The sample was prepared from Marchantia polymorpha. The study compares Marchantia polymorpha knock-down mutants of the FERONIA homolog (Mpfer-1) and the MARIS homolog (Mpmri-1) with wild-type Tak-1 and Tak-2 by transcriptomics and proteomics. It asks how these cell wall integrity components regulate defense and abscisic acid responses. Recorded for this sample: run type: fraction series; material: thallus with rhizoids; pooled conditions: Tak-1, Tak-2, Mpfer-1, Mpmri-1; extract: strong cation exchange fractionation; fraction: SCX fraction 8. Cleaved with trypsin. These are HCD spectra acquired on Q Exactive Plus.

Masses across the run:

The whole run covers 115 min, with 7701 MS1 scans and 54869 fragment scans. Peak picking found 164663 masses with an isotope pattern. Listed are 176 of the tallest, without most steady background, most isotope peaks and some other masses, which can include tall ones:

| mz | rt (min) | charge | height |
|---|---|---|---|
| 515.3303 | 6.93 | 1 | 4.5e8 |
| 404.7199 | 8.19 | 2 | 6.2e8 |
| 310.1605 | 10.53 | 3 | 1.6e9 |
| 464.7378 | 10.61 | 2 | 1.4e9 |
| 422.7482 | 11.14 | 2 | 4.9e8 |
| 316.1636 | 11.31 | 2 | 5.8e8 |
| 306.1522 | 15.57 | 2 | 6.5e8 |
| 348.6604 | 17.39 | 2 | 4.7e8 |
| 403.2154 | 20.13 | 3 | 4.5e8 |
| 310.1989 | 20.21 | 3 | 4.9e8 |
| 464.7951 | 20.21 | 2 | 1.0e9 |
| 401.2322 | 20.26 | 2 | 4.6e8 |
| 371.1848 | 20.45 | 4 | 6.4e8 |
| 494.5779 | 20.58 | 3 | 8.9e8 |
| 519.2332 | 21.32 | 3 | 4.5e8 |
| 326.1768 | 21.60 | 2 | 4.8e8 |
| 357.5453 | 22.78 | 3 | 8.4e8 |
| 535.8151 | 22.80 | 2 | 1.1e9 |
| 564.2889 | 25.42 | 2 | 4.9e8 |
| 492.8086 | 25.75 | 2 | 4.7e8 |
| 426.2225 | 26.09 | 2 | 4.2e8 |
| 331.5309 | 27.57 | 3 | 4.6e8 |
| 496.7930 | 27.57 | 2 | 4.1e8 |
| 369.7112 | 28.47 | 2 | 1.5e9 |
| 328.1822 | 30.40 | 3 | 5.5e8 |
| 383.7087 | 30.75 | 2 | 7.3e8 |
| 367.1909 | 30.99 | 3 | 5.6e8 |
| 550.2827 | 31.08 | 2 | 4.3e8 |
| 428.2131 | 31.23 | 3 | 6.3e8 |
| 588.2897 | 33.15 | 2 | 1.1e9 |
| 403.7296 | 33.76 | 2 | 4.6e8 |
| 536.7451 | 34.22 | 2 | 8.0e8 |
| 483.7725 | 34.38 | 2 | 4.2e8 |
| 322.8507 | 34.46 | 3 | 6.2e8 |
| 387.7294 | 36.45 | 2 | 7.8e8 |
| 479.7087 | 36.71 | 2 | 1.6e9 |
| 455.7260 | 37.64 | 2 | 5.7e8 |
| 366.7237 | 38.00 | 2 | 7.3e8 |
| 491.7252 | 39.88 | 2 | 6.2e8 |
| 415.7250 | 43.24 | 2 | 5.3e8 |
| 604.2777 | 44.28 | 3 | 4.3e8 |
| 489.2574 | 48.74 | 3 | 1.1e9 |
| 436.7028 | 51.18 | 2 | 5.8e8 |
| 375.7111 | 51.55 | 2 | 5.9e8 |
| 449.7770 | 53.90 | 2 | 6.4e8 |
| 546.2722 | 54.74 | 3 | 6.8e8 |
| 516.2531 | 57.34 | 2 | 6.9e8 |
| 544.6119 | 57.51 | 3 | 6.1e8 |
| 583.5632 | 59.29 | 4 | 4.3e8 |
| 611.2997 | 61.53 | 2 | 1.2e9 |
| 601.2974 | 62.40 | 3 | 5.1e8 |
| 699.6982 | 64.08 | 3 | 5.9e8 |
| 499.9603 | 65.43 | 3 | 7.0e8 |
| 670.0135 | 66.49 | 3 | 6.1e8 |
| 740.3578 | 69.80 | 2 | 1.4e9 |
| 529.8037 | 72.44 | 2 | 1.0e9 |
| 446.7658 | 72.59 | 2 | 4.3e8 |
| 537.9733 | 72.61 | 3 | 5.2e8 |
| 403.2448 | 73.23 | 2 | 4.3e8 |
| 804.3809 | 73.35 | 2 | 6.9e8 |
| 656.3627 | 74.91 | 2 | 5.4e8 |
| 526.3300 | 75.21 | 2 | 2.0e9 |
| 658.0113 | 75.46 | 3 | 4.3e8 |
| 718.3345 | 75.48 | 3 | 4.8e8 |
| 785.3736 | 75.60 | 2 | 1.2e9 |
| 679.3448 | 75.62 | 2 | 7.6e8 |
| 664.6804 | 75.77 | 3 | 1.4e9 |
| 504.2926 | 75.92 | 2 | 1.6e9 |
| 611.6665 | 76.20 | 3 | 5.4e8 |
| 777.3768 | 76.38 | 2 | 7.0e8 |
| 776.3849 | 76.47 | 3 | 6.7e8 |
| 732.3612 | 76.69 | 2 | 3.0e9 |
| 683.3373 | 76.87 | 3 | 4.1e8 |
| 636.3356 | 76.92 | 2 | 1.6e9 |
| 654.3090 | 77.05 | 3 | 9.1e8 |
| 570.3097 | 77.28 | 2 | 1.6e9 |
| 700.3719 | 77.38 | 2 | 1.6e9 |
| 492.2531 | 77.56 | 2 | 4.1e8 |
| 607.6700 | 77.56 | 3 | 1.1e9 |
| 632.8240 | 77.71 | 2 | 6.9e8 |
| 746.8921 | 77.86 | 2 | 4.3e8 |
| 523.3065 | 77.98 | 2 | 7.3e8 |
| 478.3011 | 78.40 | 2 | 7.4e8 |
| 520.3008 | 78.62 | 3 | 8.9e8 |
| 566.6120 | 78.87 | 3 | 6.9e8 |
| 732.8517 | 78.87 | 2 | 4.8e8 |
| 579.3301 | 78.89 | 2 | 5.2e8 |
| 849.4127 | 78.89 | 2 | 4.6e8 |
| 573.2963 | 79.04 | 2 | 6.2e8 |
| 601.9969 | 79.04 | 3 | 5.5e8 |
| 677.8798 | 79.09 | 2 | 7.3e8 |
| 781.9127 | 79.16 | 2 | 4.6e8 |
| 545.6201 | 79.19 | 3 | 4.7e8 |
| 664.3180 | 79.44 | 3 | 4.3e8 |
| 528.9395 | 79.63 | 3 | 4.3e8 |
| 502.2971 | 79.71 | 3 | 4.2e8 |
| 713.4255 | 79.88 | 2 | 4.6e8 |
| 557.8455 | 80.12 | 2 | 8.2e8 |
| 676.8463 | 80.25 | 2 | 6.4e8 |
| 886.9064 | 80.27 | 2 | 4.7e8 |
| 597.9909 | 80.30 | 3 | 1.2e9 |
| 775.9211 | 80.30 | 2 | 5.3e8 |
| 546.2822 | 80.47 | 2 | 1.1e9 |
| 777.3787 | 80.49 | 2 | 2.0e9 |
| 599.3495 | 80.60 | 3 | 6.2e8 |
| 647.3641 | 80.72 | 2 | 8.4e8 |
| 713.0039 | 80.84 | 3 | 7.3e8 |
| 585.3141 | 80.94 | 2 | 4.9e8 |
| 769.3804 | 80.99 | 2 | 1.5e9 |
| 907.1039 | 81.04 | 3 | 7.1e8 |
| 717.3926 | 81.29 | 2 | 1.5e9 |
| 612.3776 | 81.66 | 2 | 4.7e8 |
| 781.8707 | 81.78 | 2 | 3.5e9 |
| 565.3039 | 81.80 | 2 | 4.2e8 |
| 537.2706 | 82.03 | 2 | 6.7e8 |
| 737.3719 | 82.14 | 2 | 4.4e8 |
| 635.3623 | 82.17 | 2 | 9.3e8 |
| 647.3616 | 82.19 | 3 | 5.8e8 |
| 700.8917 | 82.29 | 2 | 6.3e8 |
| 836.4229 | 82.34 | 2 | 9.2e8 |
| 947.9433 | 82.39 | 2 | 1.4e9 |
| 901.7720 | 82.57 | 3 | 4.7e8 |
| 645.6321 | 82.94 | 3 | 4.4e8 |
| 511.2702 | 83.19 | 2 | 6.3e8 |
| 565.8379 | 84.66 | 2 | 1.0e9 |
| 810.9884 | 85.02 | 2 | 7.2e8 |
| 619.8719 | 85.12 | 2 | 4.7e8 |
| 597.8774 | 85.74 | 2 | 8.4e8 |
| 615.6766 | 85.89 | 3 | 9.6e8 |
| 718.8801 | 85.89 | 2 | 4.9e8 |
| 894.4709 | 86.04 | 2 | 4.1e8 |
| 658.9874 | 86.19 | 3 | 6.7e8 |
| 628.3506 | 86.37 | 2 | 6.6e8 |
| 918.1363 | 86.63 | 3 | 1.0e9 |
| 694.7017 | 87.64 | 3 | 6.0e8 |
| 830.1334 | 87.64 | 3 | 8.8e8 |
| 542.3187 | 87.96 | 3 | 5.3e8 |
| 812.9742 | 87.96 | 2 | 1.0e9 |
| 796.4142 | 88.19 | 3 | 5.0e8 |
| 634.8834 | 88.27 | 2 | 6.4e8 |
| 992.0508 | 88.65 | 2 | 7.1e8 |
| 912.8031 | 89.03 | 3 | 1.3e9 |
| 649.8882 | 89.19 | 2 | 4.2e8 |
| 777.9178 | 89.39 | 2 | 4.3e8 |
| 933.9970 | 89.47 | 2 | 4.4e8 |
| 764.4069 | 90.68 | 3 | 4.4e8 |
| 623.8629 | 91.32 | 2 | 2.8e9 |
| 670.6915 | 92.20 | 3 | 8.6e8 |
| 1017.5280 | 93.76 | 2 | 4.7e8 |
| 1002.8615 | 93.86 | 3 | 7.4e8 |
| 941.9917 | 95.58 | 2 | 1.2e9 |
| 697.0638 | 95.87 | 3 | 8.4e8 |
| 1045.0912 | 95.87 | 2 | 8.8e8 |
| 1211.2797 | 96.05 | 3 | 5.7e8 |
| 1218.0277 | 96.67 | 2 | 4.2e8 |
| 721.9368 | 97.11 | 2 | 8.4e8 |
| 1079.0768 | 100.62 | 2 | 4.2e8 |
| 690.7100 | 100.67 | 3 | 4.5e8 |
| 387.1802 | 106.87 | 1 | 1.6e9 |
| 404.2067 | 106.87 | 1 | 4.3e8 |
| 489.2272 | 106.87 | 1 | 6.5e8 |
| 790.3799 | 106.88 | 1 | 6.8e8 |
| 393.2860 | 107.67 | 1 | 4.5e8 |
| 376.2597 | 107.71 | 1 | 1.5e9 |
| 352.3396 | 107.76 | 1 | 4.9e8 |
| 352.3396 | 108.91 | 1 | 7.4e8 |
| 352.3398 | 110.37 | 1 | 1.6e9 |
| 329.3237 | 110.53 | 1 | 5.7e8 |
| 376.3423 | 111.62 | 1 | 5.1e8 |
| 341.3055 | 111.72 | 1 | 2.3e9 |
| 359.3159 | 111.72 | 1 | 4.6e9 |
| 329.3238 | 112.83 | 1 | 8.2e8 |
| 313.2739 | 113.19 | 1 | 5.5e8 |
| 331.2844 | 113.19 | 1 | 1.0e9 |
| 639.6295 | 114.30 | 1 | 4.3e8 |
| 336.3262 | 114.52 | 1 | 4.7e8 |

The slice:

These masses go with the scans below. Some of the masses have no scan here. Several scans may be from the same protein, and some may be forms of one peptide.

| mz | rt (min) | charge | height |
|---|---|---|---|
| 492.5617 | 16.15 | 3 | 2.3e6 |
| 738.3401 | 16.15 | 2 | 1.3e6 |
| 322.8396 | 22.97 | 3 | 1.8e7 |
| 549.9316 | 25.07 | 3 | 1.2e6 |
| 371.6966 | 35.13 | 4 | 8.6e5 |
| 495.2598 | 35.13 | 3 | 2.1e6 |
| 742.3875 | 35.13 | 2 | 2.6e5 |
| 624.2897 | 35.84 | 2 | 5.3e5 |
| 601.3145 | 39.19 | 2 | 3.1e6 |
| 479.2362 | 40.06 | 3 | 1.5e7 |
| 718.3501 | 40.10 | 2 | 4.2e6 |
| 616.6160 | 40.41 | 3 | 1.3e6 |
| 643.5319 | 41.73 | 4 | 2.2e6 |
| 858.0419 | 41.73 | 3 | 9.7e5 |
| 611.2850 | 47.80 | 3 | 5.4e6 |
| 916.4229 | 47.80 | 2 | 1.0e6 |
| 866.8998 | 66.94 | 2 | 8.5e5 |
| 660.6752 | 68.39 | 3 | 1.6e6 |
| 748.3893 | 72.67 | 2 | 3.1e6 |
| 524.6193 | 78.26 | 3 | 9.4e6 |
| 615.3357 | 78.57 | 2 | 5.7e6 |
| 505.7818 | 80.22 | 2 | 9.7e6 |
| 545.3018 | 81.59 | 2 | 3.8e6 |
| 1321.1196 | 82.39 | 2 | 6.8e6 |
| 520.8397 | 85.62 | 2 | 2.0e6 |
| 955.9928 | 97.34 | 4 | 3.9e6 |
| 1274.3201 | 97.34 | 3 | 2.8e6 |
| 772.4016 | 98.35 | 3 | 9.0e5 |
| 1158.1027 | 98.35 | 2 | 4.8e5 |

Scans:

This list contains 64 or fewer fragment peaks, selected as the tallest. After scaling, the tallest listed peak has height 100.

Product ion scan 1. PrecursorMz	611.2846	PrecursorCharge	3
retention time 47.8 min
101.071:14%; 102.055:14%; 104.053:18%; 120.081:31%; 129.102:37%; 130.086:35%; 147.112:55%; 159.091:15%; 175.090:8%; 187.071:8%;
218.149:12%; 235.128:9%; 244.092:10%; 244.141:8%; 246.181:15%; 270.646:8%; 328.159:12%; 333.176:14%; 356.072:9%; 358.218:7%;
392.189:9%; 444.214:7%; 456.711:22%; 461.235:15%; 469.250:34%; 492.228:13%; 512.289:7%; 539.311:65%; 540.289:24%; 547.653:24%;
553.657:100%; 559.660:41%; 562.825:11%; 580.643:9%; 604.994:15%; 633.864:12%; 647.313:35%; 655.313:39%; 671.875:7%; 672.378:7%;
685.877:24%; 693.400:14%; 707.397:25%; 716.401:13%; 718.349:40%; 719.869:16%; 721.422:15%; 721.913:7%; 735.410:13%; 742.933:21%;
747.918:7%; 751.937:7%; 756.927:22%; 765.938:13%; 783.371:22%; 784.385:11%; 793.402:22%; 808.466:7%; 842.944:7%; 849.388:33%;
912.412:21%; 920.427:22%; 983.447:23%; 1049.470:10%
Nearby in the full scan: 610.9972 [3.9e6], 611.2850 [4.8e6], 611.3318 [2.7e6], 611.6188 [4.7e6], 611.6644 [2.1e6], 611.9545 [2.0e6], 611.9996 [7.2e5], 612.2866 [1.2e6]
Candidate: RSPQADQEAMAWQDAK
ID confidence: 99%
From: PI-PLC Y-box domain-containing protein (AXG93_2423s1040, A0A176VNN2)
Annotated peaks: y1 (147.112) | y2 (218.149) | y3 (333.176) | y4 (461.235) | y5 (647.313) | y6 (718.349) | y7 (849.388) | y8 (920.427) | y9 (1049.470) | b2 (244.141) | b4 (469.250) | b4^2+ (235.128) | b5 (540.289) | b5^2+ (270.646) | b6 (655.313) | b6^2+ (328.159) | b7 (783.371) | b7^2+ (392.189) | b8 (912.412) | b8^2+ (456.711) | b9 (983.447) | b9^2+ (492.228) | y1-18 (129.102) | y1-17 (130.086) | a5 (512.289) | internal AD (187.071) | internal DQ (244.092) | imm Q (101.071) | imm E (102.055) | imm M (104.053) | imm W (159.091)

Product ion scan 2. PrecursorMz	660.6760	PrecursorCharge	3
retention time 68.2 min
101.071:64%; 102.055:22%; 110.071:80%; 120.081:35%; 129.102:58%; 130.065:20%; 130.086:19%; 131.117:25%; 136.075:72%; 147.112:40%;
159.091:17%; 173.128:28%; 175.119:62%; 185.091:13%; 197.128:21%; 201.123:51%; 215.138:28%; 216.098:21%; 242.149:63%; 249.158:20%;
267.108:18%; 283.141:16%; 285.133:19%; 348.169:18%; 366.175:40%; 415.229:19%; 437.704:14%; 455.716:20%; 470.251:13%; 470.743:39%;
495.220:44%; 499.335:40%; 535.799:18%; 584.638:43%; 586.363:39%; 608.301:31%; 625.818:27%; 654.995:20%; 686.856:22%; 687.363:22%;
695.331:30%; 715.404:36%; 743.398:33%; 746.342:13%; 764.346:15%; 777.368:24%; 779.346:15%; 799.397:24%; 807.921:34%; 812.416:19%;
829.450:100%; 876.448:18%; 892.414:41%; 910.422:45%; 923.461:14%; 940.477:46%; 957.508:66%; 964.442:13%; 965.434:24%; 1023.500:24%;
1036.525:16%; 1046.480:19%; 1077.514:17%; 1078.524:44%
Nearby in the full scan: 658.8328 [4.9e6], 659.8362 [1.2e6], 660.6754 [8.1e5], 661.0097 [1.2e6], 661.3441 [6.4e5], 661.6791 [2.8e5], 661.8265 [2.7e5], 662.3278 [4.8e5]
Candidate: DLHELSSQIQNESPVKR
ID confidence: 99%
From: N-acetyltransferase domain-containing protein (AXG93_1952s1120, A0A176WNW5)
Annotated peaks: y1 (175.119) | y4 (499.335) | y5 (586.363) | y6 (715.404) | y7 (829.450) | y7^2+ (415.229) | y8 (957.508) | y9^2+ (535.799) | y12^2+ (686.856) | y13^2+ (743.398) | y14^2+ (807.921) | y15^2+ (876.448) | y15^3+ (584.638) | b3 (366.175) | b4 (495.220) | b5 (608.301) | b6 (695.331) | b6^2+ (348.169) | b8 (910.422) | b8^2+ (455.716) | b9 (1023.500) | y7-17 (812.416) | y8-17 (940.477) | y8-18^2+ (470.251) | y8-17^2+ (470.743) | y14-17^2+ (799.397) | b7-18 (764.346) | b8-18 (892.414) | a2 (201.123) | precursor-17^3+ (654.995) | internal SP (185.091) | internal PV (197.128) | internal SQ (216.098) | internal QI (242.149) | internal HE (267.108) | imm Q (101.071) | imm E (102.055) | imm H (110.071) | y12^2+ 13C (687.363)

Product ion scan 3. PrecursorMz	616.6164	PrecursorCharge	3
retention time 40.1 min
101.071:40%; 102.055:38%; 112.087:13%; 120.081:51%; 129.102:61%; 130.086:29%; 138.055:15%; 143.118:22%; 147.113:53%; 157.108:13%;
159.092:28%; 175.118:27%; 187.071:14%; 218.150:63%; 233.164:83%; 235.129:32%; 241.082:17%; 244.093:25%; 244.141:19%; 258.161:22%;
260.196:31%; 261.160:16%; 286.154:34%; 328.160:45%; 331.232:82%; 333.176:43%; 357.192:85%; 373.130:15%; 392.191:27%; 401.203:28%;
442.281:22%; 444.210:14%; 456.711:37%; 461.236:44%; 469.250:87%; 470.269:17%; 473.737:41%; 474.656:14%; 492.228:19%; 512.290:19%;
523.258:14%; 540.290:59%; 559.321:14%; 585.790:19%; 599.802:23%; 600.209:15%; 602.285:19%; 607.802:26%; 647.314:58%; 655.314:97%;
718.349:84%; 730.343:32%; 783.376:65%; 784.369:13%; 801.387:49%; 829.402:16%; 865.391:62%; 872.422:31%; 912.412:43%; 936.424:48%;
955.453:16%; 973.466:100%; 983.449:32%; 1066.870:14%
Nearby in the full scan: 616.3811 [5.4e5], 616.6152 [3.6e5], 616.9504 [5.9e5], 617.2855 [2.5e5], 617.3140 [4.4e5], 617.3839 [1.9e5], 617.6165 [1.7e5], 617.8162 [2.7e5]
Compared with scan 1, this peptide measures about 16.00 Da heavier. Recurring here: that scan's b9, b9^2+, y1, y2, y3, y4, y5 and y6. Moved by the same mass: scan 1's y7 to 865.391, y8 to 936.424.
Candidate: RSPQADQEAM[Oxidation]AWQDAK
ID confidence: 99%
From: PI-PLC Y-box domain-containing protein (AXG93_2423s1040, A0A176VNN2)
Annotated peaks: y1 (147.113) | y2 (218.150) | y3 (333.176) | y4 (461.236) | y5 (647.314) | y6 (718.349) | y7 (865.391) | y8 (936.424) | b2 (244.141) | b4 (469.250) | b4^2+ (235.129) | b5 (540.290) | b6 (655.314) | b6^2+ (328.160) | b7 (783.376) | b7^2+ (392.191) | b8 (912.412) | b8^2+ (456.711) | b9 (983.449) | b9^2+ (492.228) | y1-18 (129.102) | y1-17 (130.086) | y4-17 (444.210) | y7-64 (801.387) | y8-64 (872.422) | b5-17 (523.258) | a5 (512.290) | a9 (955.453) | internal AD (187.071) | internal DQ (244.093) | imm Q (101.071) | imm E (102.055) | imm R-17 (112.087) | imm W (159.092)

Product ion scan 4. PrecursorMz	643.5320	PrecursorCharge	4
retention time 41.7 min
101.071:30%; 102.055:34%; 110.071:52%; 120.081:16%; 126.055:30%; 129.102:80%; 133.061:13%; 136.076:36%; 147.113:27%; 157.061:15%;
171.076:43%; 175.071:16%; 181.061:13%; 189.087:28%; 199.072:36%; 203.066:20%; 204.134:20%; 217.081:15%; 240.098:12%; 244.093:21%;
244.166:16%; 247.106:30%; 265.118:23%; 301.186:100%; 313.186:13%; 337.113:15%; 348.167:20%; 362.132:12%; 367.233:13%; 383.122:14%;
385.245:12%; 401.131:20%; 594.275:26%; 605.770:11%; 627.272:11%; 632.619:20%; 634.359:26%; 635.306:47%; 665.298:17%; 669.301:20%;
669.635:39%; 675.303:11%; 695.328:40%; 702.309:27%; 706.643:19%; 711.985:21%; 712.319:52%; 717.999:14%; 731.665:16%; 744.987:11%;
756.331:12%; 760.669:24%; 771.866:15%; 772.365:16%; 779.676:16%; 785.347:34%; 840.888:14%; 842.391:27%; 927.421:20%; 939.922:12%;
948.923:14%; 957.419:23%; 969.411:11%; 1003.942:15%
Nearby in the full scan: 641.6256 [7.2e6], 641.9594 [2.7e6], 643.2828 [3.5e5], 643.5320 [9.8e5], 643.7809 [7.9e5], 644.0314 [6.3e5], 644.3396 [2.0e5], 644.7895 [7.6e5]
Candidate: ESSDQQDTHC[Carbamidomethyl]LPSKDFPC[Carbamidomethyl]HPGK selected as M+1
ID confidence: 98%
From: Glycoside hydrolase family 19 catalytic domain-containing protein (Mp_5g02510, A0AAF6BE78)
Annotated peaks: y1 (147.113) | y2 (204.134) | y3 (301.186) | y6 (695.328) | y6^2+ (348.167) | y7 (842.391) | y8 (957.419) | y11^2+ (635.306) | y13^2+ (771.866) | y15^3+ (594.275) | y16^3+ (632.619) | y17^3+ (675.303) | y18^3+ (717.999) | y19^3+ (756.331) | y20^3+ (785.347) | b2 (217.081) | y1-18 (129.102) | y16-17^2+ (939.922) | y17-17^2+ (1003.942) | b2-18 (199.072) | b4-18 (401.131) | a1 (102.055) | a2 (189.087) | internal SS-18 (157.061) | internal SS (175.071) | internal SD (203.066) | internal DQ (244.093) | internal PSK (313.186) | imm Q (101.071) | imm H (110.071) | imm F (120.081) | y13^2+ 13C (772.365)

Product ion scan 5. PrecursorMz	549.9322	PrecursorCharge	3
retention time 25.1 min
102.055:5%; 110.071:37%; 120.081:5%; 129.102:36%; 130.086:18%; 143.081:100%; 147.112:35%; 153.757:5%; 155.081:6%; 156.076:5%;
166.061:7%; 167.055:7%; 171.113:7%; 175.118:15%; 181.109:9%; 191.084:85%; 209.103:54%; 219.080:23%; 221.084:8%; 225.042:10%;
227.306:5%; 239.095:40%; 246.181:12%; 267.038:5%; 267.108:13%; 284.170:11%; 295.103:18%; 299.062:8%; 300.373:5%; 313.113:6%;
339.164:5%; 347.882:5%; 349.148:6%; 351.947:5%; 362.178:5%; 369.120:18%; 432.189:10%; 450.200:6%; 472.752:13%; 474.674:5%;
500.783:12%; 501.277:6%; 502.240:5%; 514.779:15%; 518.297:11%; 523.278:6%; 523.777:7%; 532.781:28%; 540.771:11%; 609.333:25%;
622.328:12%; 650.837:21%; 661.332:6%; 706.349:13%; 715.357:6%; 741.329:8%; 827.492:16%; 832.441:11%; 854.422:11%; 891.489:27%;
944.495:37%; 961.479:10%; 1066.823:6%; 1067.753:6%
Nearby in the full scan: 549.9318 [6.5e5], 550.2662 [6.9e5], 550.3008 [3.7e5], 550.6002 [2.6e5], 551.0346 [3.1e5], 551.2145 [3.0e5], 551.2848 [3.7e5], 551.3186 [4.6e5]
Candidate: SMEGPTTPTHPVEHK
ID confidence: 99%
From: NPH3 domain-containing protein (Mp_5g17270, A0AAF6BJA3)
Annotated peaks: y1 (147.112) | y2 (284.170) | y5 (609.333) | y8 (944.495) | y8^2+ (472.752) | y9^2+ (523.278) | y11^2+ (622.328) | y12^2+ (650.837) | y13^2+ (715.357) | b2 (219.080) | y1-18 (129.102) | y1-17 (130.086) | y13-18^2+ (706.349) | a2 (191.084) | internal PTHPVE (661.332) | imm E (102.055) | imm H (110.071) | y9^2+ 13C (523.777)

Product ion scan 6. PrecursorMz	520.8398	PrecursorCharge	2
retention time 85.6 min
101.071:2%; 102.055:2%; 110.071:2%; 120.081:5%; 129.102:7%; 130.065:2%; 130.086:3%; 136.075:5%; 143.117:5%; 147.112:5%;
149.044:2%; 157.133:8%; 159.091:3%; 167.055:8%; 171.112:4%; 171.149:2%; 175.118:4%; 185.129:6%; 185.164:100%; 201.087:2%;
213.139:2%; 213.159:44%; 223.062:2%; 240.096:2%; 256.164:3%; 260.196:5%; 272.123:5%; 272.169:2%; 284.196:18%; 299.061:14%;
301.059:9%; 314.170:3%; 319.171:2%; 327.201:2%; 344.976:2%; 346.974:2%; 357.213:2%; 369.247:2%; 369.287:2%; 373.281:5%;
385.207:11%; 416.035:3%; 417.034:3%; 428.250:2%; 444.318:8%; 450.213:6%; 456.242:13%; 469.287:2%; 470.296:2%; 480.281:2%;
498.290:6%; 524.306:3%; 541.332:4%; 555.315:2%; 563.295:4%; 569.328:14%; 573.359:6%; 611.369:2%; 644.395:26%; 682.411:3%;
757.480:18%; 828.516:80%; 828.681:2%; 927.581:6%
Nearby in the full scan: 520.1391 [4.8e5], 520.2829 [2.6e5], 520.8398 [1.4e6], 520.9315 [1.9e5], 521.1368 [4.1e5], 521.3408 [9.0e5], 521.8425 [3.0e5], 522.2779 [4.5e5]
Candidate: LVALAEALLK
ID confidence: 99%
From: N-acetyltransferase domain-containing protein (AXG93_1952s1120, A0A176WNW5)
Annotated peaks: y1 (147.112) | y2 (260.196) | y3 (373.281) | y4 (444.318) | y5 (573.359) | y6 (644.395) | y7 (757.480) | y8 (828.516) | y9 (927.581) | b2 (213.159) | b3 (284.196) | y1-18 (129.102) | y1-17 (130.086) | a2 (185.164) | internal VA-28 (143.117) | internal AL-28 (157.133) | internal VA (171.112) | internal AL (185.129) | internal AE (201.087) | internal ALA (256.164) | internal AEA (272.123) | internal LAE (314.170) | internal ALAE (385.207) | imm E (102.055)

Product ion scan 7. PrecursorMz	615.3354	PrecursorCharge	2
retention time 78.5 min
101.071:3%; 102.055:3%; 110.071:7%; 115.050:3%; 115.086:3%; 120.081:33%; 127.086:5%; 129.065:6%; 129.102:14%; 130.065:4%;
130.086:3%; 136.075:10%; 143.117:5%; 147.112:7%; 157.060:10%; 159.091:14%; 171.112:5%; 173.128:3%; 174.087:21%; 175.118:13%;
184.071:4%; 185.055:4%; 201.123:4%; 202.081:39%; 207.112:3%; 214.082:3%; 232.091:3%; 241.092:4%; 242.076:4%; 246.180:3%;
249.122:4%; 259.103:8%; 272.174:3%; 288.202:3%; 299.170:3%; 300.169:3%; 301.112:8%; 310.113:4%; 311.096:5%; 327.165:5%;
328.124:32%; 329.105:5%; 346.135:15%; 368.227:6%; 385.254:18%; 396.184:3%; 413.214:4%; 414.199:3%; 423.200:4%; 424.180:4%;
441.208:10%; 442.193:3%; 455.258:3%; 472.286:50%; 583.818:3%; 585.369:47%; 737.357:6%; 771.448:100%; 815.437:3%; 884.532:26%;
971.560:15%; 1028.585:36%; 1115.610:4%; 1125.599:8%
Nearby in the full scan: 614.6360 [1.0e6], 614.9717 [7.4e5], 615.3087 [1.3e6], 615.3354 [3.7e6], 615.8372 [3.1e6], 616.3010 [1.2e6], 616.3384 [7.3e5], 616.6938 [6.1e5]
Candidate: NSGSIWLSPIR
ID confidence: 99%
From: Glycoside hydrolase family 19 catalytic domain-containing protein (Mp_5g02510, A0AAF6BE78)
Annotated peaks: y1 (175.118) | y2 (288.202) | y3 (385.254) | y4 (472.286) | y5 (585.369) | y6 (771.448) | y7 (884.532) | y8 (971.560) | y9 (1028.585) | y10 (1115.610) | b2 (202.081) | b3 (259.103) | b4 (346.135) | y3-17 (368.227) | y4-17 (455.258) | b2-18 (184.071) | b2-17 (185.055) | b3-18 (241.092) | b3-17 (242.076) | b4-18 (328.124) | b4-17 (329.105) | b5-18 (441.208) | b5-17 (442.193) | a2 (174.087) | internal SI-28 (173.128) | internal SI (201.123) | internal SGS-18 (214.082) | internal SGS (232.091) | internal IW-28 (272.174) | internal IW (300.169) | imm W (159.091)

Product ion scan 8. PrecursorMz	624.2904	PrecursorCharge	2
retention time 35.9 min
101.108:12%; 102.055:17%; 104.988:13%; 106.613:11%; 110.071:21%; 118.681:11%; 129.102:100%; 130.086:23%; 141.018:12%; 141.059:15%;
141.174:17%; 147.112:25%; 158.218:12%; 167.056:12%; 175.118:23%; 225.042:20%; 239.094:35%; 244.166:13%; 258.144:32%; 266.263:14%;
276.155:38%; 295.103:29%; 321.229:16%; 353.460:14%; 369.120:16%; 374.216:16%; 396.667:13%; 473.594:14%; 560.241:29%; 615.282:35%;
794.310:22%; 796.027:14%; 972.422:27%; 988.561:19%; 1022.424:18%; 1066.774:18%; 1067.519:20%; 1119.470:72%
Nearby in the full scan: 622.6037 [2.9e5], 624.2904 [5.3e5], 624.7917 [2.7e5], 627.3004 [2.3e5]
Candidate: KPLDWC[Carbamidomethyl]GDEK
ID confidence: 99%
From: N-acetyltransferase domain-containing protein (AXG93_1952s1120, A0A176WNW5)
Annotated peaks: y1 (147.112) | y2 (276.155) | y6 (794.310) | y8 (1022.424) | y9 (1119.470) | y9^2+ (560.241) | b8 (972.422) | y1-18 (129.102) | y1-17 (130.086) | y2-18 (258.144) | b3-18 (321.229) | a1 (101.108) | precursor-18^2+ (615.282) | imm E (102.055)

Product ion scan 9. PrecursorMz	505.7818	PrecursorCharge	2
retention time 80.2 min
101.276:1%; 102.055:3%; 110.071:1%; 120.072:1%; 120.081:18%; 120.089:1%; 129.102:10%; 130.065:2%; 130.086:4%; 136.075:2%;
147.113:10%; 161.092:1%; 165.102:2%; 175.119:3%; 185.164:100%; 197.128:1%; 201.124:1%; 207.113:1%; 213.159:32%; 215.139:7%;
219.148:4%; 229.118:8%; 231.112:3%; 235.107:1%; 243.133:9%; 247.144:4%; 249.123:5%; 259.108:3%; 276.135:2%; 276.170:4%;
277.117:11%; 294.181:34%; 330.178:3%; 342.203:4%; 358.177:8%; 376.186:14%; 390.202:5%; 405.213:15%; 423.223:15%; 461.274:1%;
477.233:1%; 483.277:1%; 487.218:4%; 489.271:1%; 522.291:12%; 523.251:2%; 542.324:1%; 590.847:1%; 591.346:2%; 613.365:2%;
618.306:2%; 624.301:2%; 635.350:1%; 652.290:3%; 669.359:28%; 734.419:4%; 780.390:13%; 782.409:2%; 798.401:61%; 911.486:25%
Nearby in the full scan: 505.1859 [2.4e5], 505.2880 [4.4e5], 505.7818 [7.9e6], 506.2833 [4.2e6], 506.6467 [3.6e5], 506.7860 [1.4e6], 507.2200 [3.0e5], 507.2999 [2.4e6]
Candidate: VLEFVEFK
ID confidence: 99%
From: N-acetyltransferase domain-containing protein (AXG93_1952s1120, A0A176WNW5)
Annotated peaks: y1 (147.113) | y2 (294.181) | y3 (423.223) | y4 (522.291) | y5 (669.359) | y6 (798.401) | y7 (911.486) | b2 (213.159) | b3 (342.203) | b4 (489.271) | y1-18 (129.102) | y1-17 (130.086) | y2-18 (276.170) | y3-18 (405.213) | y6-18 (780.390) | a2 (185.164) | a4 (461.274) | internal VE-28 (201.124) | internal LE-28 (215.139) | internal FV-28 (219.148) | internal VE (229.118) | internal LE (243.133) | internal FV (247.144) | internal EF-28 (249.123) | internal EF-18 (259.108) | internal EF (277.117) | internal EFV-18 (358.177) | internal EFV (376.186) | internal LEF (390.202) | internal FVEF (523.251) | imm E (102.055) | imm F (120.081)

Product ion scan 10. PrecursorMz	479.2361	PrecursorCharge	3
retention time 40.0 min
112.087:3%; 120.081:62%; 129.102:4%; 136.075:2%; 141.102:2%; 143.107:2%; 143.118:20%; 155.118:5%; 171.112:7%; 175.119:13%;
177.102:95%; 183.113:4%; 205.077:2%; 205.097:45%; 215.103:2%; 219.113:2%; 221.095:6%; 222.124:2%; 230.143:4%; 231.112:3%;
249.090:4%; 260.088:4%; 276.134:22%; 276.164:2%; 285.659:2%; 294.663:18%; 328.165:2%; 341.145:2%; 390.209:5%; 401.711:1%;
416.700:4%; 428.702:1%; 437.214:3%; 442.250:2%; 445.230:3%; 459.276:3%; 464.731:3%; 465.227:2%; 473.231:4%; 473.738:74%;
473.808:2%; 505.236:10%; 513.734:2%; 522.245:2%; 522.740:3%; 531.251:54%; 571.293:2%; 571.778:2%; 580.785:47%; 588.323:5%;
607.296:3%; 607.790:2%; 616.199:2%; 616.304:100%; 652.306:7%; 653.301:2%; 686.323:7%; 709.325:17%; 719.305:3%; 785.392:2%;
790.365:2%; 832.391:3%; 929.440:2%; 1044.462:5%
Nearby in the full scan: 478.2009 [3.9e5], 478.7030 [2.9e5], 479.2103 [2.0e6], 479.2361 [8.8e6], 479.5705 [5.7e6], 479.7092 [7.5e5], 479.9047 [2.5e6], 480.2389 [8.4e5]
Candidate: GFAVDGSVDEQRR
ID confidence: 99%
From: Glycoside hydrolase family 19 catalytic domain-containing protein (Mp_5g02510, A0AAF6BE78)
Annotated peaks: y1 (175.119) | y3 (459.276) | y3^2+ (230.143) | y4 (588.323) | y4^2+ (294.663) | y6^2+ (401.711) | y7^2+ (445.230) | y8^2+ (473.738) | y9^2+ (531.251) | y10^2+ (580.785) | y11^2+ (616.304) | b2 (205.097) | b3 (276.134) | y3-17 (442.250) | y4-17 (571.293) | y4-18^2+ (285.659) | y5-17 (686.323) | y6-17 (785.392) | y8-17 (929.440) | y8-18^2+ (464.731) | y8-17^2+ (465.227) | y9-17 (1044.462) | y9-18^2+ (522.245) | y9-17^2+ (522.740) | y10-18^2+ (571.778) | y11-18^2+ (607.296) | y11-17^2+ (607.790) | a2 (177.102) | precursor-18^3+ (473.231) | internal AV-28 (143.118) | internal AV (171.112) | internal VD (215.103) | internal FA (219.113) | internal DGS (260.088) | imm R-17 (112.087) | imm F (120.081)

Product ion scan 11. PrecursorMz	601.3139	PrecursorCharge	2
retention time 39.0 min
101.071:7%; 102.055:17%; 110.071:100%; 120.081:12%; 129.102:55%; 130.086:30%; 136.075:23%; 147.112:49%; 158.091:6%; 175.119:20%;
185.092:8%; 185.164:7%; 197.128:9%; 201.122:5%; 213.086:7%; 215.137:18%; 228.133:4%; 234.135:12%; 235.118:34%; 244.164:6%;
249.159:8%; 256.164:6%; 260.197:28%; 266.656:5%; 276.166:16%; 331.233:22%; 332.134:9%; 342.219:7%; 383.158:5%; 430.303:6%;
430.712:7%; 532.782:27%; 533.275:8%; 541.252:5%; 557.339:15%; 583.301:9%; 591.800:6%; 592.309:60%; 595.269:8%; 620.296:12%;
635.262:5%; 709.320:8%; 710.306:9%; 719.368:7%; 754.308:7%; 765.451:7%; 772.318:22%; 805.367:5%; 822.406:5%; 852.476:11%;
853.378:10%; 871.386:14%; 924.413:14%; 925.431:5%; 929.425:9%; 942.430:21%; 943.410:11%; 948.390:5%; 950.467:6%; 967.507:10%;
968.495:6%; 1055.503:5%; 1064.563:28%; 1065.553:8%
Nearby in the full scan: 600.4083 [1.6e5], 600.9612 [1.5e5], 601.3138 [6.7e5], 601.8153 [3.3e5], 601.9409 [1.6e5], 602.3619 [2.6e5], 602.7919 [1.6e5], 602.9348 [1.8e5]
Candidate: HPDSTYAVALK
ID confidence: 99%
From: N-acetyltransferase domain-containing protein (AXG93_1952s1120, A0A176WNW5)
Annotated peaks: y1 (147.112) | y2 (260.197) | y3 (331.233) | y4 (430.303) | y7 (765.451) | y8 (852.476) | y9 (967.507) | y10 (1064.563) | y10^2+ (532.782) | b2 (235.118) | b7 (772.318) | b8 (871.386) | b9 (942.430) | b10 (1055.503) | y1-18 (129.102) | y1-17 (130.086) | y9-17 (950.467) | b3-18 (332.134) | b7-18 (754.308) | b8-18 (853.378) | b9-18 (924.413) | precursor-18^2+ (592.309) | internal PD-28 (185.092) | internal PD (213.086) | internal PDSTYA (635.262) | imm H (110.071) | imm Y (136.075)

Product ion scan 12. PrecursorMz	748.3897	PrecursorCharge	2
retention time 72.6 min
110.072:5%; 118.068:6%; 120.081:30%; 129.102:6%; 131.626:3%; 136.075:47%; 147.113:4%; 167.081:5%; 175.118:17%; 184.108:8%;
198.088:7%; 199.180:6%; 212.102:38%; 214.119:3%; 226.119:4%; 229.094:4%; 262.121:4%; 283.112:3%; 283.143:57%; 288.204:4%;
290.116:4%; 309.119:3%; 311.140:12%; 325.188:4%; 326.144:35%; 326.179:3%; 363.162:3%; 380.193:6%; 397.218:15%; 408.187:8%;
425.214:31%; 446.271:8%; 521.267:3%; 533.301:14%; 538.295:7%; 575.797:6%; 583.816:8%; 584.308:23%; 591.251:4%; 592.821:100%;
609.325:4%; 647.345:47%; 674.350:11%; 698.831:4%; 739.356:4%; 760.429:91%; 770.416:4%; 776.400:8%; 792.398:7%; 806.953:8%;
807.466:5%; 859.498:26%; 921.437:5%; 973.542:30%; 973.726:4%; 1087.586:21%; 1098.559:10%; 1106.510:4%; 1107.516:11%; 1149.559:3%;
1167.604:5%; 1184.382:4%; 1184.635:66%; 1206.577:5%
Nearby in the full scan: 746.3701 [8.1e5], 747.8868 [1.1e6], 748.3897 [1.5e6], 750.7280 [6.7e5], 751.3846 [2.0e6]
Candidate: FYPNNVINSGTLR selected as M+1
ID confidence: 99%
From: PI-PLC Y-box domain-containing protein (AXG93_2423s1040, A0A176VNN2)
Annotated peaks: y1 (175.118) | y2 (288.204) | y4 (446.271) | y5 (533.301) | y6 (647.345) | y7 (760.429) | y8 (859.498) | y9 (973.542) | y10 (1087.586) | y11 (1184.635) | y11^2+ (592.821) | y12^2+ (674.350) | b2 (311.140) | b3 (408.187) | b10 (1106.510) | y11-17 (1167.604) | y11-18^2+ (583.816) | y11-17^2+ (584.308) | a2 (283.143) | a3 (380.193) | internal PN-28 (184.108) | internal PN (212.102) | internal NV (214.119) | internal NN (229.094) | internal PNN (326.144) | internal PNNV (425.214) | internal PNNVI (538.295) | imm F (120.081) | imm Y (136.075) | b10 13C (1107.516)

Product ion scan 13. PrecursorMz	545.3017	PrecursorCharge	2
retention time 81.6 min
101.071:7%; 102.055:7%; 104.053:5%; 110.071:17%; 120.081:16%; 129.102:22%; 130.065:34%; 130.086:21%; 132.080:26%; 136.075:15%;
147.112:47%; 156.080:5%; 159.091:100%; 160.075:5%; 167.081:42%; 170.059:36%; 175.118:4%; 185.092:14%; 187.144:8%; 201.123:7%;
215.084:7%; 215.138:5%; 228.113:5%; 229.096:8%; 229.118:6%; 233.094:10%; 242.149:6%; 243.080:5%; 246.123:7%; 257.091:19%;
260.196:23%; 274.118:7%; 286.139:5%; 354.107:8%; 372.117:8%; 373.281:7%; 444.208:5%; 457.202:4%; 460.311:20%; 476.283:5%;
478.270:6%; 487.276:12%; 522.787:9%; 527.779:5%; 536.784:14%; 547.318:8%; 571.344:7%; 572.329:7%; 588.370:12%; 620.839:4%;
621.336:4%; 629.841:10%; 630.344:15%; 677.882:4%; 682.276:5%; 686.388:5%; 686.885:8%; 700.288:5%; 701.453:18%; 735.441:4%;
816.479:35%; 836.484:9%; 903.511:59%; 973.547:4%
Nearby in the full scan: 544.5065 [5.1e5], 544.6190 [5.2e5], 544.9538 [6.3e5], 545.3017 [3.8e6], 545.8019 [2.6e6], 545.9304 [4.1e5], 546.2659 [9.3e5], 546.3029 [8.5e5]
Candidate: WSDLQSLLK
ID confidence: 99%
From: N-acetyltransferase domain-containing protein (AXG93_1952s1120, A0A176WNW5)
Annotated peaks: y1 (147.112) | y2 (260.196) | y3 (373.281) | y4 (460.311) | y5 (588.370) | y6 (701.453) | y7 (816.479) | y8 (903.511) | b2 (274.118) | y1-18 (129.102) | y1-17 (130.086) | y5-17 (571.344) | b6-17 (700.288) | a2 (246.123) | precursor-17^2+ (536.784) | internal SL (201.123) | internal DL (229.118) | internal LQ (242.149) | internal SDLQ (444.208) | imm Q (101.071) | imm W (159.091)

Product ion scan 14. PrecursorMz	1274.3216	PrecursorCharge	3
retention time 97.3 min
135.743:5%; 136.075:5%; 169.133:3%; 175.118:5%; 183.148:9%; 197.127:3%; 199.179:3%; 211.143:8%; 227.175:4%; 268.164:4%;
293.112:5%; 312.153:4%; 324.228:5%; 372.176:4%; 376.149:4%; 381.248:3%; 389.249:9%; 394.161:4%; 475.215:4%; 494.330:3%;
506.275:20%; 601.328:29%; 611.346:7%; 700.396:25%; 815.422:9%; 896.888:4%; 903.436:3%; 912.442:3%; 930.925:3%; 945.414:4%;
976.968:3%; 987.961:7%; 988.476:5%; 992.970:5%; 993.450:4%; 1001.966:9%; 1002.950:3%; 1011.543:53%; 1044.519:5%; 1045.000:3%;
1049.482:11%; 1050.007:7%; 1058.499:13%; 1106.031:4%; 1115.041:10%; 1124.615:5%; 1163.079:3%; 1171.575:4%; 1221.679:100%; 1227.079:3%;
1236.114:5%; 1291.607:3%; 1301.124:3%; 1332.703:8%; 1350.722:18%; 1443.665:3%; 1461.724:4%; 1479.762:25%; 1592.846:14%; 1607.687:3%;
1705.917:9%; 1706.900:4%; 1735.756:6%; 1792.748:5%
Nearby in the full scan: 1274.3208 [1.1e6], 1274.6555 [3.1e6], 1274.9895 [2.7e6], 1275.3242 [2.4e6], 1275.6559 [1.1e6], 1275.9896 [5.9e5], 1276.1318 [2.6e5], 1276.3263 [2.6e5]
Candidate: YETVYQQHPGFQEGAGPLLLLEEPLPVDVPDTLR
ID confidence: 99%
From: PI-PLC Y-box domain-containing protein (AXG93_2423s1040, A0A176VNN2)
Annotated peaks: y1 (175.118) | y3 (389.249) | y5 (601.328) | y6 (700.396) | y7 (815.422) | y9 (1011.543) | y9^2+ (506.275) | y10 (1124.615) | y11 (1221.679) | y11^2+ (611.346) | y12 (1350.722) | y13 (1479.762) | y14 (1592.846) | y15 (1705.917) | b2 (293.112) | b3 (394.161) | b13 (1607.687) | b15 (1735.756) | b16^2+ (896.888) | b17^2+ (945.414) | b18^2+ (1001.966) | b19^2+ (1058.499) | b20^2+ (1115.041) | b21^2+ (1171.575) | b22^2+ (1236.114) | y12-18 (1332.703) | b3-18 (376.149) | b4-18 (475.215) | b18-18^2+ (992.970) | b18-17^2+ (993.450) | b19-17^2+ (1050.007) | b20-18^2+ (1106.031) | b21-17^2+ (1163.079) | b23-18^2+ (1291.607) | internal PV-28 (169.133) | internal PL-28 (183.148) | internal PV (197.127) | internal LL-28 (199.179) | internal PL (211.143) | internal LL (227.175) | internal GPL (268.164) | internal PVD (312.153) | internal PLL (324.228) | internal LEE (372.176) | internal GPLL (381.248) | imm Y (136.075)

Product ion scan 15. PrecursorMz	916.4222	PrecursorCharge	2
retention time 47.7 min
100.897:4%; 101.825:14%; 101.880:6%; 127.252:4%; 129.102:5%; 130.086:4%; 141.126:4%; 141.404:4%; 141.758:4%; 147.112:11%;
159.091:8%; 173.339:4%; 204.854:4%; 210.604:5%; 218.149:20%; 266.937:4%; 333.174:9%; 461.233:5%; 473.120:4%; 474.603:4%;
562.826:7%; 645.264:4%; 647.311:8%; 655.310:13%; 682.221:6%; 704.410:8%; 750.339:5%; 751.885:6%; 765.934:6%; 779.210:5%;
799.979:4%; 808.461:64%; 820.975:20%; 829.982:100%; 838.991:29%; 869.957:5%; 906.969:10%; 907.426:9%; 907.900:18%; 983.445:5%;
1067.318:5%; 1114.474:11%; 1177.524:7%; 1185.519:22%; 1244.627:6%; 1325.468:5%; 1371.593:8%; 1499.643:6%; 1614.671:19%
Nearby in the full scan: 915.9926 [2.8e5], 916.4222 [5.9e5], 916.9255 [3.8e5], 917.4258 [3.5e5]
Same neutral mass as scan 1, at another charge and at about the same time. The peaks in common include scan 1's b6, b9, y1, y2, y3, y4 and y5.
Candidate: RSPQADQEAMAWQDAK
ID confidence: 99%
From: PI-PLC Y-box domain-containing protein (AXG93_2423s1040, A0A176VNN2)
Annotated peaks: y1 (147.112) | y2 (218.149) | y3 (333.174) | y4 (461.233) | y5 (647.311) | y10 (1177.524) | b6 (655.310) | b9 (983.445) | b10 (1114.474) | b11 (1185.519) | b12 (1371.593) | b13 (1499.643) | b13^2+ (750.339) | b14 (1614.671) | y1-18 (129.102) | y1-17 (130.086) | precursor-18^2+ (907.426) | precursor-17^2+ (907.900) | imm W (159.091)

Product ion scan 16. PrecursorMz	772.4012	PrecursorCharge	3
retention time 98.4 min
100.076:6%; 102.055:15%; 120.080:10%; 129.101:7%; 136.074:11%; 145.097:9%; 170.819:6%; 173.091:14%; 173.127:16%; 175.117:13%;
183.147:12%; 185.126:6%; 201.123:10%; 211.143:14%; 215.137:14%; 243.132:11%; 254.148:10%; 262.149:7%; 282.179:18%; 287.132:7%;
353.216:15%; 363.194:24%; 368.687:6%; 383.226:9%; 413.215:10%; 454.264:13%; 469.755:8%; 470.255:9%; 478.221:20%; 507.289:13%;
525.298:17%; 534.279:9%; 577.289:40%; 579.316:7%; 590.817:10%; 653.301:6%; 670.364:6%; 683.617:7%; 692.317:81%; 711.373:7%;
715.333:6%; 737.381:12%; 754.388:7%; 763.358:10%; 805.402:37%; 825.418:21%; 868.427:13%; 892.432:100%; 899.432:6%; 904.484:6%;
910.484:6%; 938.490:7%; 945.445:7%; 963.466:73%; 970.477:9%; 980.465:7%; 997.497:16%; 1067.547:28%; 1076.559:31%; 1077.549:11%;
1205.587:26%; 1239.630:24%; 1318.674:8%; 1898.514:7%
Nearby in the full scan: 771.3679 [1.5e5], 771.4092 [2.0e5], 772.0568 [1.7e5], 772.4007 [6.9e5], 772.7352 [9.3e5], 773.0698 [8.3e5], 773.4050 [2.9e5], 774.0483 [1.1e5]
Candidate: ATPLAAWTNALEIASIDVDTSR
ID confidence: 99%
From: PI-PLC Y-box domain-containing protein (AXG93_2423s1040, A0A176VNN2)
Annotated peaks: y1 (175.117) | y2 (262.149) | y3 (363.194) | y4 (478.221) | y5 (577.289) | y6 (692.317) | y7 (805.402) | y8 (892.432) | y9 (963.466) | y10 (1076.559) | y11 (1205.587) | y12 (1318.674) | b2 (173.091) | b4 (383.226) | b5 (454.264) | b6 (525.298) | b7 (711.373) | b10 (997.497) | b12 (1239.630) | y9-18 (945.445) | b6-18 (507.289) | b10-17 (980.465) | a2 (145.097) | internal SI-28 (173.127) | internal PL-28 (183.147) | internal LA (185.126) | internal SI (201.123) | internal PL (211.143) | internal LE-28 (215.137) | internal LE (243.132) | internal PLA (282.179) | internal TNA (287.132) | internal PLAA (353.216) | imm E (102.055)

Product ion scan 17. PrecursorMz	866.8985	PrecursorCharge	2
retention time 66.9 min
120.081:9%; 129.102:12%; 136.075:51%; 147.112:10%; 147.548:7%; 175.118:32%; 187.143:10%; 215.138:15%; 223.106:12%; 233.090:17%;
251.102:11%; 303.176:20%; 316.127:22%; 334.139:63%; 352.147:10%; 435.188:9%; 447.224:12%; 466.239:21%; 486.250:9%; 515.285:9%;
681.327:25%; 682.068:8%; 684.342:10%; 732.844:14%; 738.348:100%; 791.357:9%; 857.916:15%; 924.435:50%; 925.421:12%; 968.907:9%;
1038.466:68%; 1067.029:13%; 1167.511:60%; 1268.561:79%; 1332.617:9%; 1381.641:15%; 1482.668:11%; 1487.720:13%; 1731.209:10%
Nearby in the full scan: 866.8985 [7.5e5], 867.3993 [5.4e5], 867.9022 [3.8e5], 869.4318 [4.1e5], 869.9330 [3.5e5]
Candidate: YSTLTENWGSQYQR
ID confidence: 99%
From: Cation-chloride cotransporter 1 (AXG93_1054s1000, A0A176WPU5)
Annotated peaks: y1 (175.118) | y2 (303.176) | y3 (466.239) | y5 (681.327) | y6 (738.348) | y7 (924.435) | y8 (1038.466) | y9 (1167.511) | y10 (1268.561) | y11 (1381.641) | y12 (1482.668) | b2 (251.102) | b3 (352.147) | y12-18^2+ (732.844) | b2-18 (233.090) | b3-18 (334.139) | b4-18 (447.224) | b7-18 (791.357) | a2 (223.106) | internal TL-28 (187.143) | internal TL (215.138) | imm Y (136.075)

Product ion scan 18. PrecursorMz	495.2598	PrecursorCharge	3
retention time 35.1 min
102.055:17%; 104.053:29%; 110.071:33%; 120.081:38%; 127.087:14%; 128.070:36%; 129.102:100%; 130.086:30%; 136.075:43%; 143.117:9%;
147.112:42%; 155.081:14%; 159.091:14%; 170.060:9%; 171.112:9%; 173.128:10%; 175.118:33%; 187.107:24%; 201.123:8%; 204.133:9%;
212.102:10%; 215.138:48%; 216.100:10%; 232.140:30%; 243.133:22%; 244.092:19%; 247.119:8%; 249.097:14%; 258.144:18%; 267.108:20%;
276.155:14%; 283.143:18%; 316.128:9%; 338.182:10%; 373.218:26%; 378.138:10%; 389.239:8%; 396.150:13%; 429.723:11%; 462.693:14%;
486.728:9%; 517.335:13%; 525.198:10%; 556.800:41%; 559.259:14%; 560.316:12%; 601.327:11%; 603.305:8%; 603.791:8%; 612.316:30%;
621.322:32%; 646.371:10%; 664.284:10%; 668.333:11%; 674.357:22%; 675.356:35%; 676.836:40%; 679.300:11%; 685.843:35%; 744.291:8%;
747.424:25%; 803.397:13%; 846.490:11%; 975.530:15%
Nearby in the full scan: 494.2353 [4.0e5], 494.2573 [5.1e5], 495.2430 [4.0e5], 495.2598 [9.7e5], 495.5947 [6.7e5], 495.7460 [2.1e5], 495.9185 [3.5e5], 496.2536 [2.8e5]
Candidate: LEEHEVTEKLEK
ID confidence: 99%
From: N-acetyltransferase domain-containing protein (AXG93_1952s1120, A0A176WNW5)
Annotated peaks: y1 (147.112) | y2 (276.155) | y3 (389.239) | y4 (517.335) | y5 (646.371) | y6 (747.424) | y7 (846.490) | y8 (975.530) | y9^2+ (556.800) | y10^2+ (621.322) | y11^2+ (685.843) | b2 (243.133) | y1-18 (129.102) | y1-17 (130.086) | y2-18 (258.144) | y10-18^2+ (612.316) | y11-18^2+ (676.836) | a2 (215.138) | internal EEH-18 (378.138) | internal EEH (396.150) | imm E (102.055) | imm H (110.071)

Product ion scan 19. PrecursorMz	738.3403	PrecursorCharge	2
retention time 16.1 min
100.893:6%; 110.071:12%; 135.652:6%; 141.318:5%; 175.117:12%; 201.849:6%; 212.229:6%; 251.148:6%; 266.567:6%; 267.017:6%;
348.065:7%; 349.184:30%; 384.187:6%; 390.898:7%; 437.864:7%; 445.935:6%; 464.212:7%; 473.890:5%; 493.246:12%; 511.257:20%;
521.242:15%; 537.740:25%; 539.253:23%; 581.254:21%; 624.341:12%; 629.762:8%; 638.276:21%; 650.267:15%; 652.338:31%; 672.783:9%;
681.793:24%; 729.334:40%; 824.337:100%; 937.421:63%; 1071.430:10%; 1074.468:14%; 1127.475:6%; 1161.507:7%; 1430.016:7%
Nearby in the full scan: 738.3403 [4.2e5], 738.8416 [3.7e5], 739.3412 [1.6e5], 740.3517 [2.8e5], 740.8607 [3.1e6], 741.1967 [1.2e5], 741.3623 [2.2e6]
Candidate: LSNSHLSSGEDSSR
ID confidence: 99%
From: NPH3 domain-containing protein (Mp_5g17270, A0AAF6BJA3)
Annotated peaks: y1 (175.117) | y3 (349.184) | y4 (464.212) | y6 (650.267) | y8 (824.337) | y9 (937.421) | y10 (1074.468) | y10^2+ (537.740) | y11 (1161.507) | y11^2+ (581.254) | y12^2+ (638.276) | y13^2+ (681.793) | b5 (539.253) | b6 (652.338) | b11 (1127.475) | y12-17^2+ (629.762) | y13-18^2+ (672.783) | b4-18 (384.187) | b5-18 (521.242) | a5 (511.257) | a6 (624.341) | precursor-18^2+ (729.334) | internal HL (251.148) | imm H (110.071)

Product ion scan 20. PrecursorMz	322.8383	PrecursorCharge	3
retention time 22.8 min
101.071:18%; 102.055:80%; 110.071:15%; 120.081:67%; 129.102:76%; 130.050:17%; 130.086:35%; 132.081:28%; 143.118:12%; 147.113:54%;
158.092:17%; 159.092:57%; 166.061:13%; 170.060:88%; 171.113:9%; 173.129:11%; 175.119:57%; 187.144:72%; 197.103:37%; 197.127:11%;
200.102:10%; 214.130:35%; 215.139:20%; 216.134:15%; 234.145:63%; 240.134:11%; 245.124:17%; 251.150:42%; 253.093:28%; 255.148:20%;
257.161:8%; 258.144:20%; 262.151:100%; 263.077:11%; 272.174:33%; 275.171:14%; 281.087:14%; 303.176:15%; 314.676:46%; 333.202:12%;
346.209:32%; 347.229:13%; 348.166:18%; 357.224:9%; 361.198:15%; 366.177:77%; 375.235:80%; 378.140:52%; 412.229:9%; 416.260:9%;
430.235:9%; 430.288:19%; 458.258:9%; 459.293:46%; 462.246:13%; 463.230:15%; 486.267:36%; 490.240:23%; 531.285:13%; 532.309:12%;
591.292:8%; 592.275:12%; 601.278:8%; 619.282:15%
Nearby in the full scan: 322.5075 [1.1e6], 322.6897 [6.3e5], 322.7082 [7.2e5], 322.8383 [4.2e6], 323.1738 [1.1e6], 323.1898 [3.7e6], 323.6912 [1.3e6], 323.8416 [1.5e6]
Candidate: IHDPELSR
ID confidence: 99%
From: Glycoside hydrolase family 19 catalytic domain-containing protein (Mp_5g02510, A0AAF6BE78)
Annotated peaks: y1 (175.119) | y2 (262.151) | y3 (375.235) | b2 (251.150) | b3 (366.177) | b4 (463.230) | b5 (592.275) | y1-17 (158.092) | y2-17 (245.124) | y3-18 (357.224) | y4-18 (486.267) | b3-18 (348.166) | imm E (102.055) | imm H (110.071)

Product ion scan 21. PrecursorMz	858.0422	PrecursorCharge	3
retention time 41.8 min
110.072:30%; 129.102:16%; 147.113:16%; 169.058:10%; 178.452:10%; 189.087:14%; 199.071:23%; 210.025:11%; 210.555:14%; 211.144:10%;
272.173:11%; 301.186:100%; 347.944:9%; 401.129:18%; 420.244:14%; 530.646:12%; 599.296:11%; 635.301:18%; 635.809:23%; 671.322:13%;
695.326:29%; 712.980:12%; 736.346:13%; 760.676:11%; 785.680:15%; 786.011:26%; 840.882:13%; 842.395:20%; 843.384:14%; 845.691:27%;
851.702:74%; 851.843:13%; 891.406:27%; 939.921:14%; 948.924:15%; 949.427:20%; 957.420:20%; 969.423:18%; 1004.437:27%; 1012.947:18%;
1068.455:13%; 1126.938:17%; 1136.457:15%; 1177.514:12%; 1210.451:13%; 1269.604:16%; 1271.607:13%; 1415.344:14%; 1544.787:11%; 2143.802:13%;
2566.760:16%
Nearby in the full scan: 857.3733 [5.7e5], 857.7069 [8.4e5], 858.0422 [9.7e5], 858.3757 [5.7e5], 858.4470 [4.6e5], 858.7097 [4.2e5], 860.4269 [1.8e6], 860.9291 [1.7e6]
Candidate: ESSDQQDTHC[Carbamidomethyl]LPSKDFPC[Carbamidomethyl]HPGK selected as M+2
ID confidence: 90%
From: Glycoside hydrolase family 19 catalytic domain-containing protein (Mp_5g02510, A0AAF6BE78)
Annotated peaks: y1 (147.113) | y3 (301.186) | y6 (695.326) | y7 (842.395) | y8 (957.420) | y11 (1269.604) | y11^2+ (635.301) | y20^2+ (1177.514) | y1-18 (129.102) | y16-17^2+ (939.921) | b2-18 (199.071) | b4-18 (401.129) | b19-17^2+ (1126.938) | a2 (189.087) | precursor-17^3+ (851.702) | internal LP (211.144) | imm H (110.072)

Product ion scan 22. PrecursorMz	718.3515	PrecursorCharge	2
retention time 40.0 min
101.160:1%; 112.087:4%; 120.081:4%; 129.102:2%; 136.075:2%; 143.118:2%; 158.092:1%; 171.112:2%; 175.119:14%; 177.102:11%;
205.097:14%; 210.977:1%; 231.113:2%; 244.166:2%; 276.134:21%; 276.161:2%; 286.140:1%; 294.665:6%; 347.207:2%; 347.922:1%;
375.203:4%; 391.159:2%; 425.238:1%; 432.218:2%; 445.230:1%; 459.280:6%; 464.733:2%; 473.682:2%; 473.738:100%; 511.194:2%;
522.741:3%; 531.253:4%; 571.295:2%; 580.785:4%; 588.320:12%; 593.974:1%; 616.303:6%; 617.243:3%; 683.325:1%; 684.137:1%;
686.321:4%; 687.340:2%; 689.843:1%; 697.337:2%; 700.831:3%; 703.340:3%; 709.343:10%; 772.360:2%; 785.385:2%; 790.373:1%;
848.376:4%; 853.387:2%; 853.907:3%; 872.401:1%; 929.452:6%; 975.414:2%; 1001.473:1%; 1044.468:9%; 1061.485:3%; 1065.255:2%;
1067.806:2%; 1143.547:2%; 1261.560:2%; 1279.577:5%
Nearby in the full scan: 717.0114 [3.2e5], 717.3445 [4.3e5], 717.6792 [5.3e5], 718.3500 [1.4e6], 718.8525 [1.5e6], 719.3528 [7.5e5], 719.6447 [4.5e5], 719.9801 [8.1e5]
Same neutral mass as scan 10, in a different charge state and at about the same time. Recurring here: scan 10's y1, y3, y4, y7^2+, y8^2+, y9^2+, y10^2+ and y11^2+.
Candidate: GFAVDGSVDEQRR
ID confidence: 99%
From: Glycoside hydrolase family 19 catalytic domain-containing protein (Mp_5g02510, A0AAF6BE78)
Annotated peaks: y1 (175.119) | y3 (459.280) | y4 (588.320) | y5 (703.340) | y7^2+ (445.230) | y8^2+ (473.738) | y9 (1061.485) | y9^2+ (531.253) | y10^2+ (580.785) | y11^2+ (616.303) | y12^2+ (689.843) | b2 (205.097) | b3 (276.134) | b4 (375.203) | b9 (848.376) | y1-17 (158.092) | y4-17 (571.295) | y5-17 (686.321) | y6-17 (785.385) | y8-17 (929.452) | y8-18^2+ (464.733) | y9-17 (1044.468) | y9-17^2+ (522.741) | y10-17 (1143.547) | a2 (177.102) | a4 (347.207) | precursor-18^2+ (709.343) | internal AV-28 (143.118) | internal AV (171.112) | internal AVD (286.140) | imm R-17 (112.087) | imm F (120.081)

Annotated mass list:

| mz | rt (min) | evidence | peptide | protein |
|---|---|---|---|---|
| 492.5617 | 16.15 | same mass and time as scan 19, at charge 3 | LSNSHLSSGEDSSR | NPH3 domain-containing protein (A0AAF6BJA3) |
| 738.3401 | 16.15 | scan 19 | LSNSHLSSGEDSSR | NPH3 domain-containing protein (A0AAF6BJA3) |
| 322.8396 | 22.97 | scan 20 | IHDPELSR | Glycoside hydrolase family 19 catalytic domain-containing protein (A0AAF6BE78) |
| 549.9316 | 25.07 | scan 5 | SMEGPTTPTHPVEHK | NPH3 domain-containing protein (A0AAF6BJA3) |
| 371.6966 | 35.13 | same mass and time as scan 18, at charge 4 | LEEHEVTEKLEK | N-acetyltransferase domain-containing protein (A0A176WNW5) |
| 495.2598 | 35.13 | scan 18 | LEEHEVTEKLEK | N-acetyltransferase domain-containing protein (A0A176WNW5) |
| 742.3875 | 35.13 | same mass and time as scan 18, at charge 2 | LEEHEVTEKLEK | N-acetyltransferase domain-containing protein (A0A176WNW5) |
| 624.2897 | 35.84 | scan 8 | KPLDWC[Carbamidomethyl]GDEK | N-acetyltransferase domain-containing protein (A0A176WNW5) |
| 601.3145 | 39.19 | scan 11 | HPDSTYAVALK | N-acetyltransferase domain-containing protein (A0A176WNW5) |
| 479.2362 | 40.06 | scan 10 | GFAVDGSVDEQRR | Glycoside hydrolase family 19 catalytic domain-containing protein (A0AAF6BE78) |
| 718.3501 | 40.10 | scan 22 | GFAVDGSVDEQRR | Glycoside hydrolase family 19 catalytic domain-containing protein (A0AAF6BE78) |
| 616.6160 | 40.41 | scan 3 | RSPQADQEAM[Oxidation]AWQDAK | PI-PLC Y-box domain-containing protein (A0A176VNN2) |
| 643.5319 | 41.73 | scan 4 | ESSDQQDTHC[Carbamidomethyl]LPSKDFPC[Carbamidomethyl]HPGK selected as M+1 | Glycoside hydrolase family 19 catalytic domain-containing protein (A0AAF6BE78) |
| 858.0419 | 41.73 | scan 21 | ESSDQQDTHC[Carbamidomethyl]LPSKDFPC[Carbamidomethyl]HPGK selected as M+2 | Glycoside hydrolase family 19 catalytic domain-containing protein (A0AAF6BE78) |
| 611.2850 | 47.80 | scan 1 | RSPQADQEAMAWQDAK | PI-PLC Y-box domain-containing protein (A0A176VNN2) |
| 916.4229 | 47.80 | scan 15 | RSPQADQEAMAWQDAK | PI-PLC Y-box domain-containing protein (A0A176VNN2) |
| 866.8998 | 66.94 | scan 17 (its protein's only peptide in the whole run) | YSTLTENWGSQYQR | Cation-chloride cotransporter 1 (A0A176WPU5) (rests on one peptide) |
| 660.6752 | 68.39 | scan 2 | DLHELSSQIQNESPVKR | N-acetyltransferase domain-containing protein (A0A176WNW5) |
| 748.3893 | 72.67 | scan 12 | FYPNNVINSGTLR selected as M+1 | PI-PLC Y-box domain-containing protein (A0A176VNN2) |
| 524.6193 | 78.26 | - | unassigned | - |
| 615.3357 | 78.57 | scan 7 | NSGSIWLSPIR | Glycoside hydrolase family 19 catalytic domain-containing protein (A0AAF6BE78) |
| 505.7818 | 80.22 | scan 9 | VLEFVEFK | N-acetyltransferase domain-containing protein (A0A176WNW5) |
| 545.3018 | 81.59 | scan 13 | WSDLQSLLK | N-acetyltransferase domain-containing protein (A0A176WNW5) |
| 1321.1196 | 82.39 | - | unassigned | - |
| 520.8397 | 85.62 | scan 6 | LVALAEALLK | N-acetyltransferase domain-containing protein (A0A176WNW5) |
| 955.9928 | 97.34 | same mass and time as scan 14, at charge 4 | YETVYQQHPGFQEGAGPLLLLEEPLPVDVPDTLR | PI-PLC Y-box domain-containing protein (A0A176VNN2) |
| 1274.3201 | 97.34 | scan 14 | YETVYQQHPGFQEGAGPLLLLEEPLPVDVPDTLR | PI-PLC Y-box domain-containing protein (A0A176VNN2) |
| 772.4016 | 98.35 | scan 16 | ATPLAAWTNALEIASIDVDTSR | PI-PLC Y-box domain-containing protein (A0A176VNN2) |
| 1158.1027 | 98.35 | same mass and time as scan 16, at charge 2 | ATPLAAWTNALEIASIDVDTSR | PI-PLC Y-box domain-containing protein (A0A176VNN2) |

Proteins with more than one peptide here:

- Scans 1, 3, 12, 14, 15 and 16: 4 peptides of PI-PLC Y-box domain-containing protein (AXG93_2423s1040, A0A176VNN2). These scans cover residues 165-177, 234-267, 323-344 and 364-379 of its 413 residues.
- Scans 2, 6, 8, 9, 11, 13 and 18: 7 peptides of N-acetyltransferase domain-containing protein (AXG93_1952s1120, A0A176WNW5). These scans cover residues 39-49, 167-176, 282-293, 383-399, 545-553, 582-589 and 632-641 of its 1014 residues.
- Scans 4, 7, 10, 20, 21 and 22: 4 peptides of Glycoside hydrolase family 19 catalytic domain-containing protein (Mp_5g02510, A0AAF6BE78). These scans cover residues 4-14, 233-240, 391-403 and 423-444 of its 579 residues.
- Scans 5 and 19: 2 peptides of NPH3 domain-containing protein (Mp_5g17270, A0AAF6BJA3). These scans cover residues 971-999 of its 1016 residues.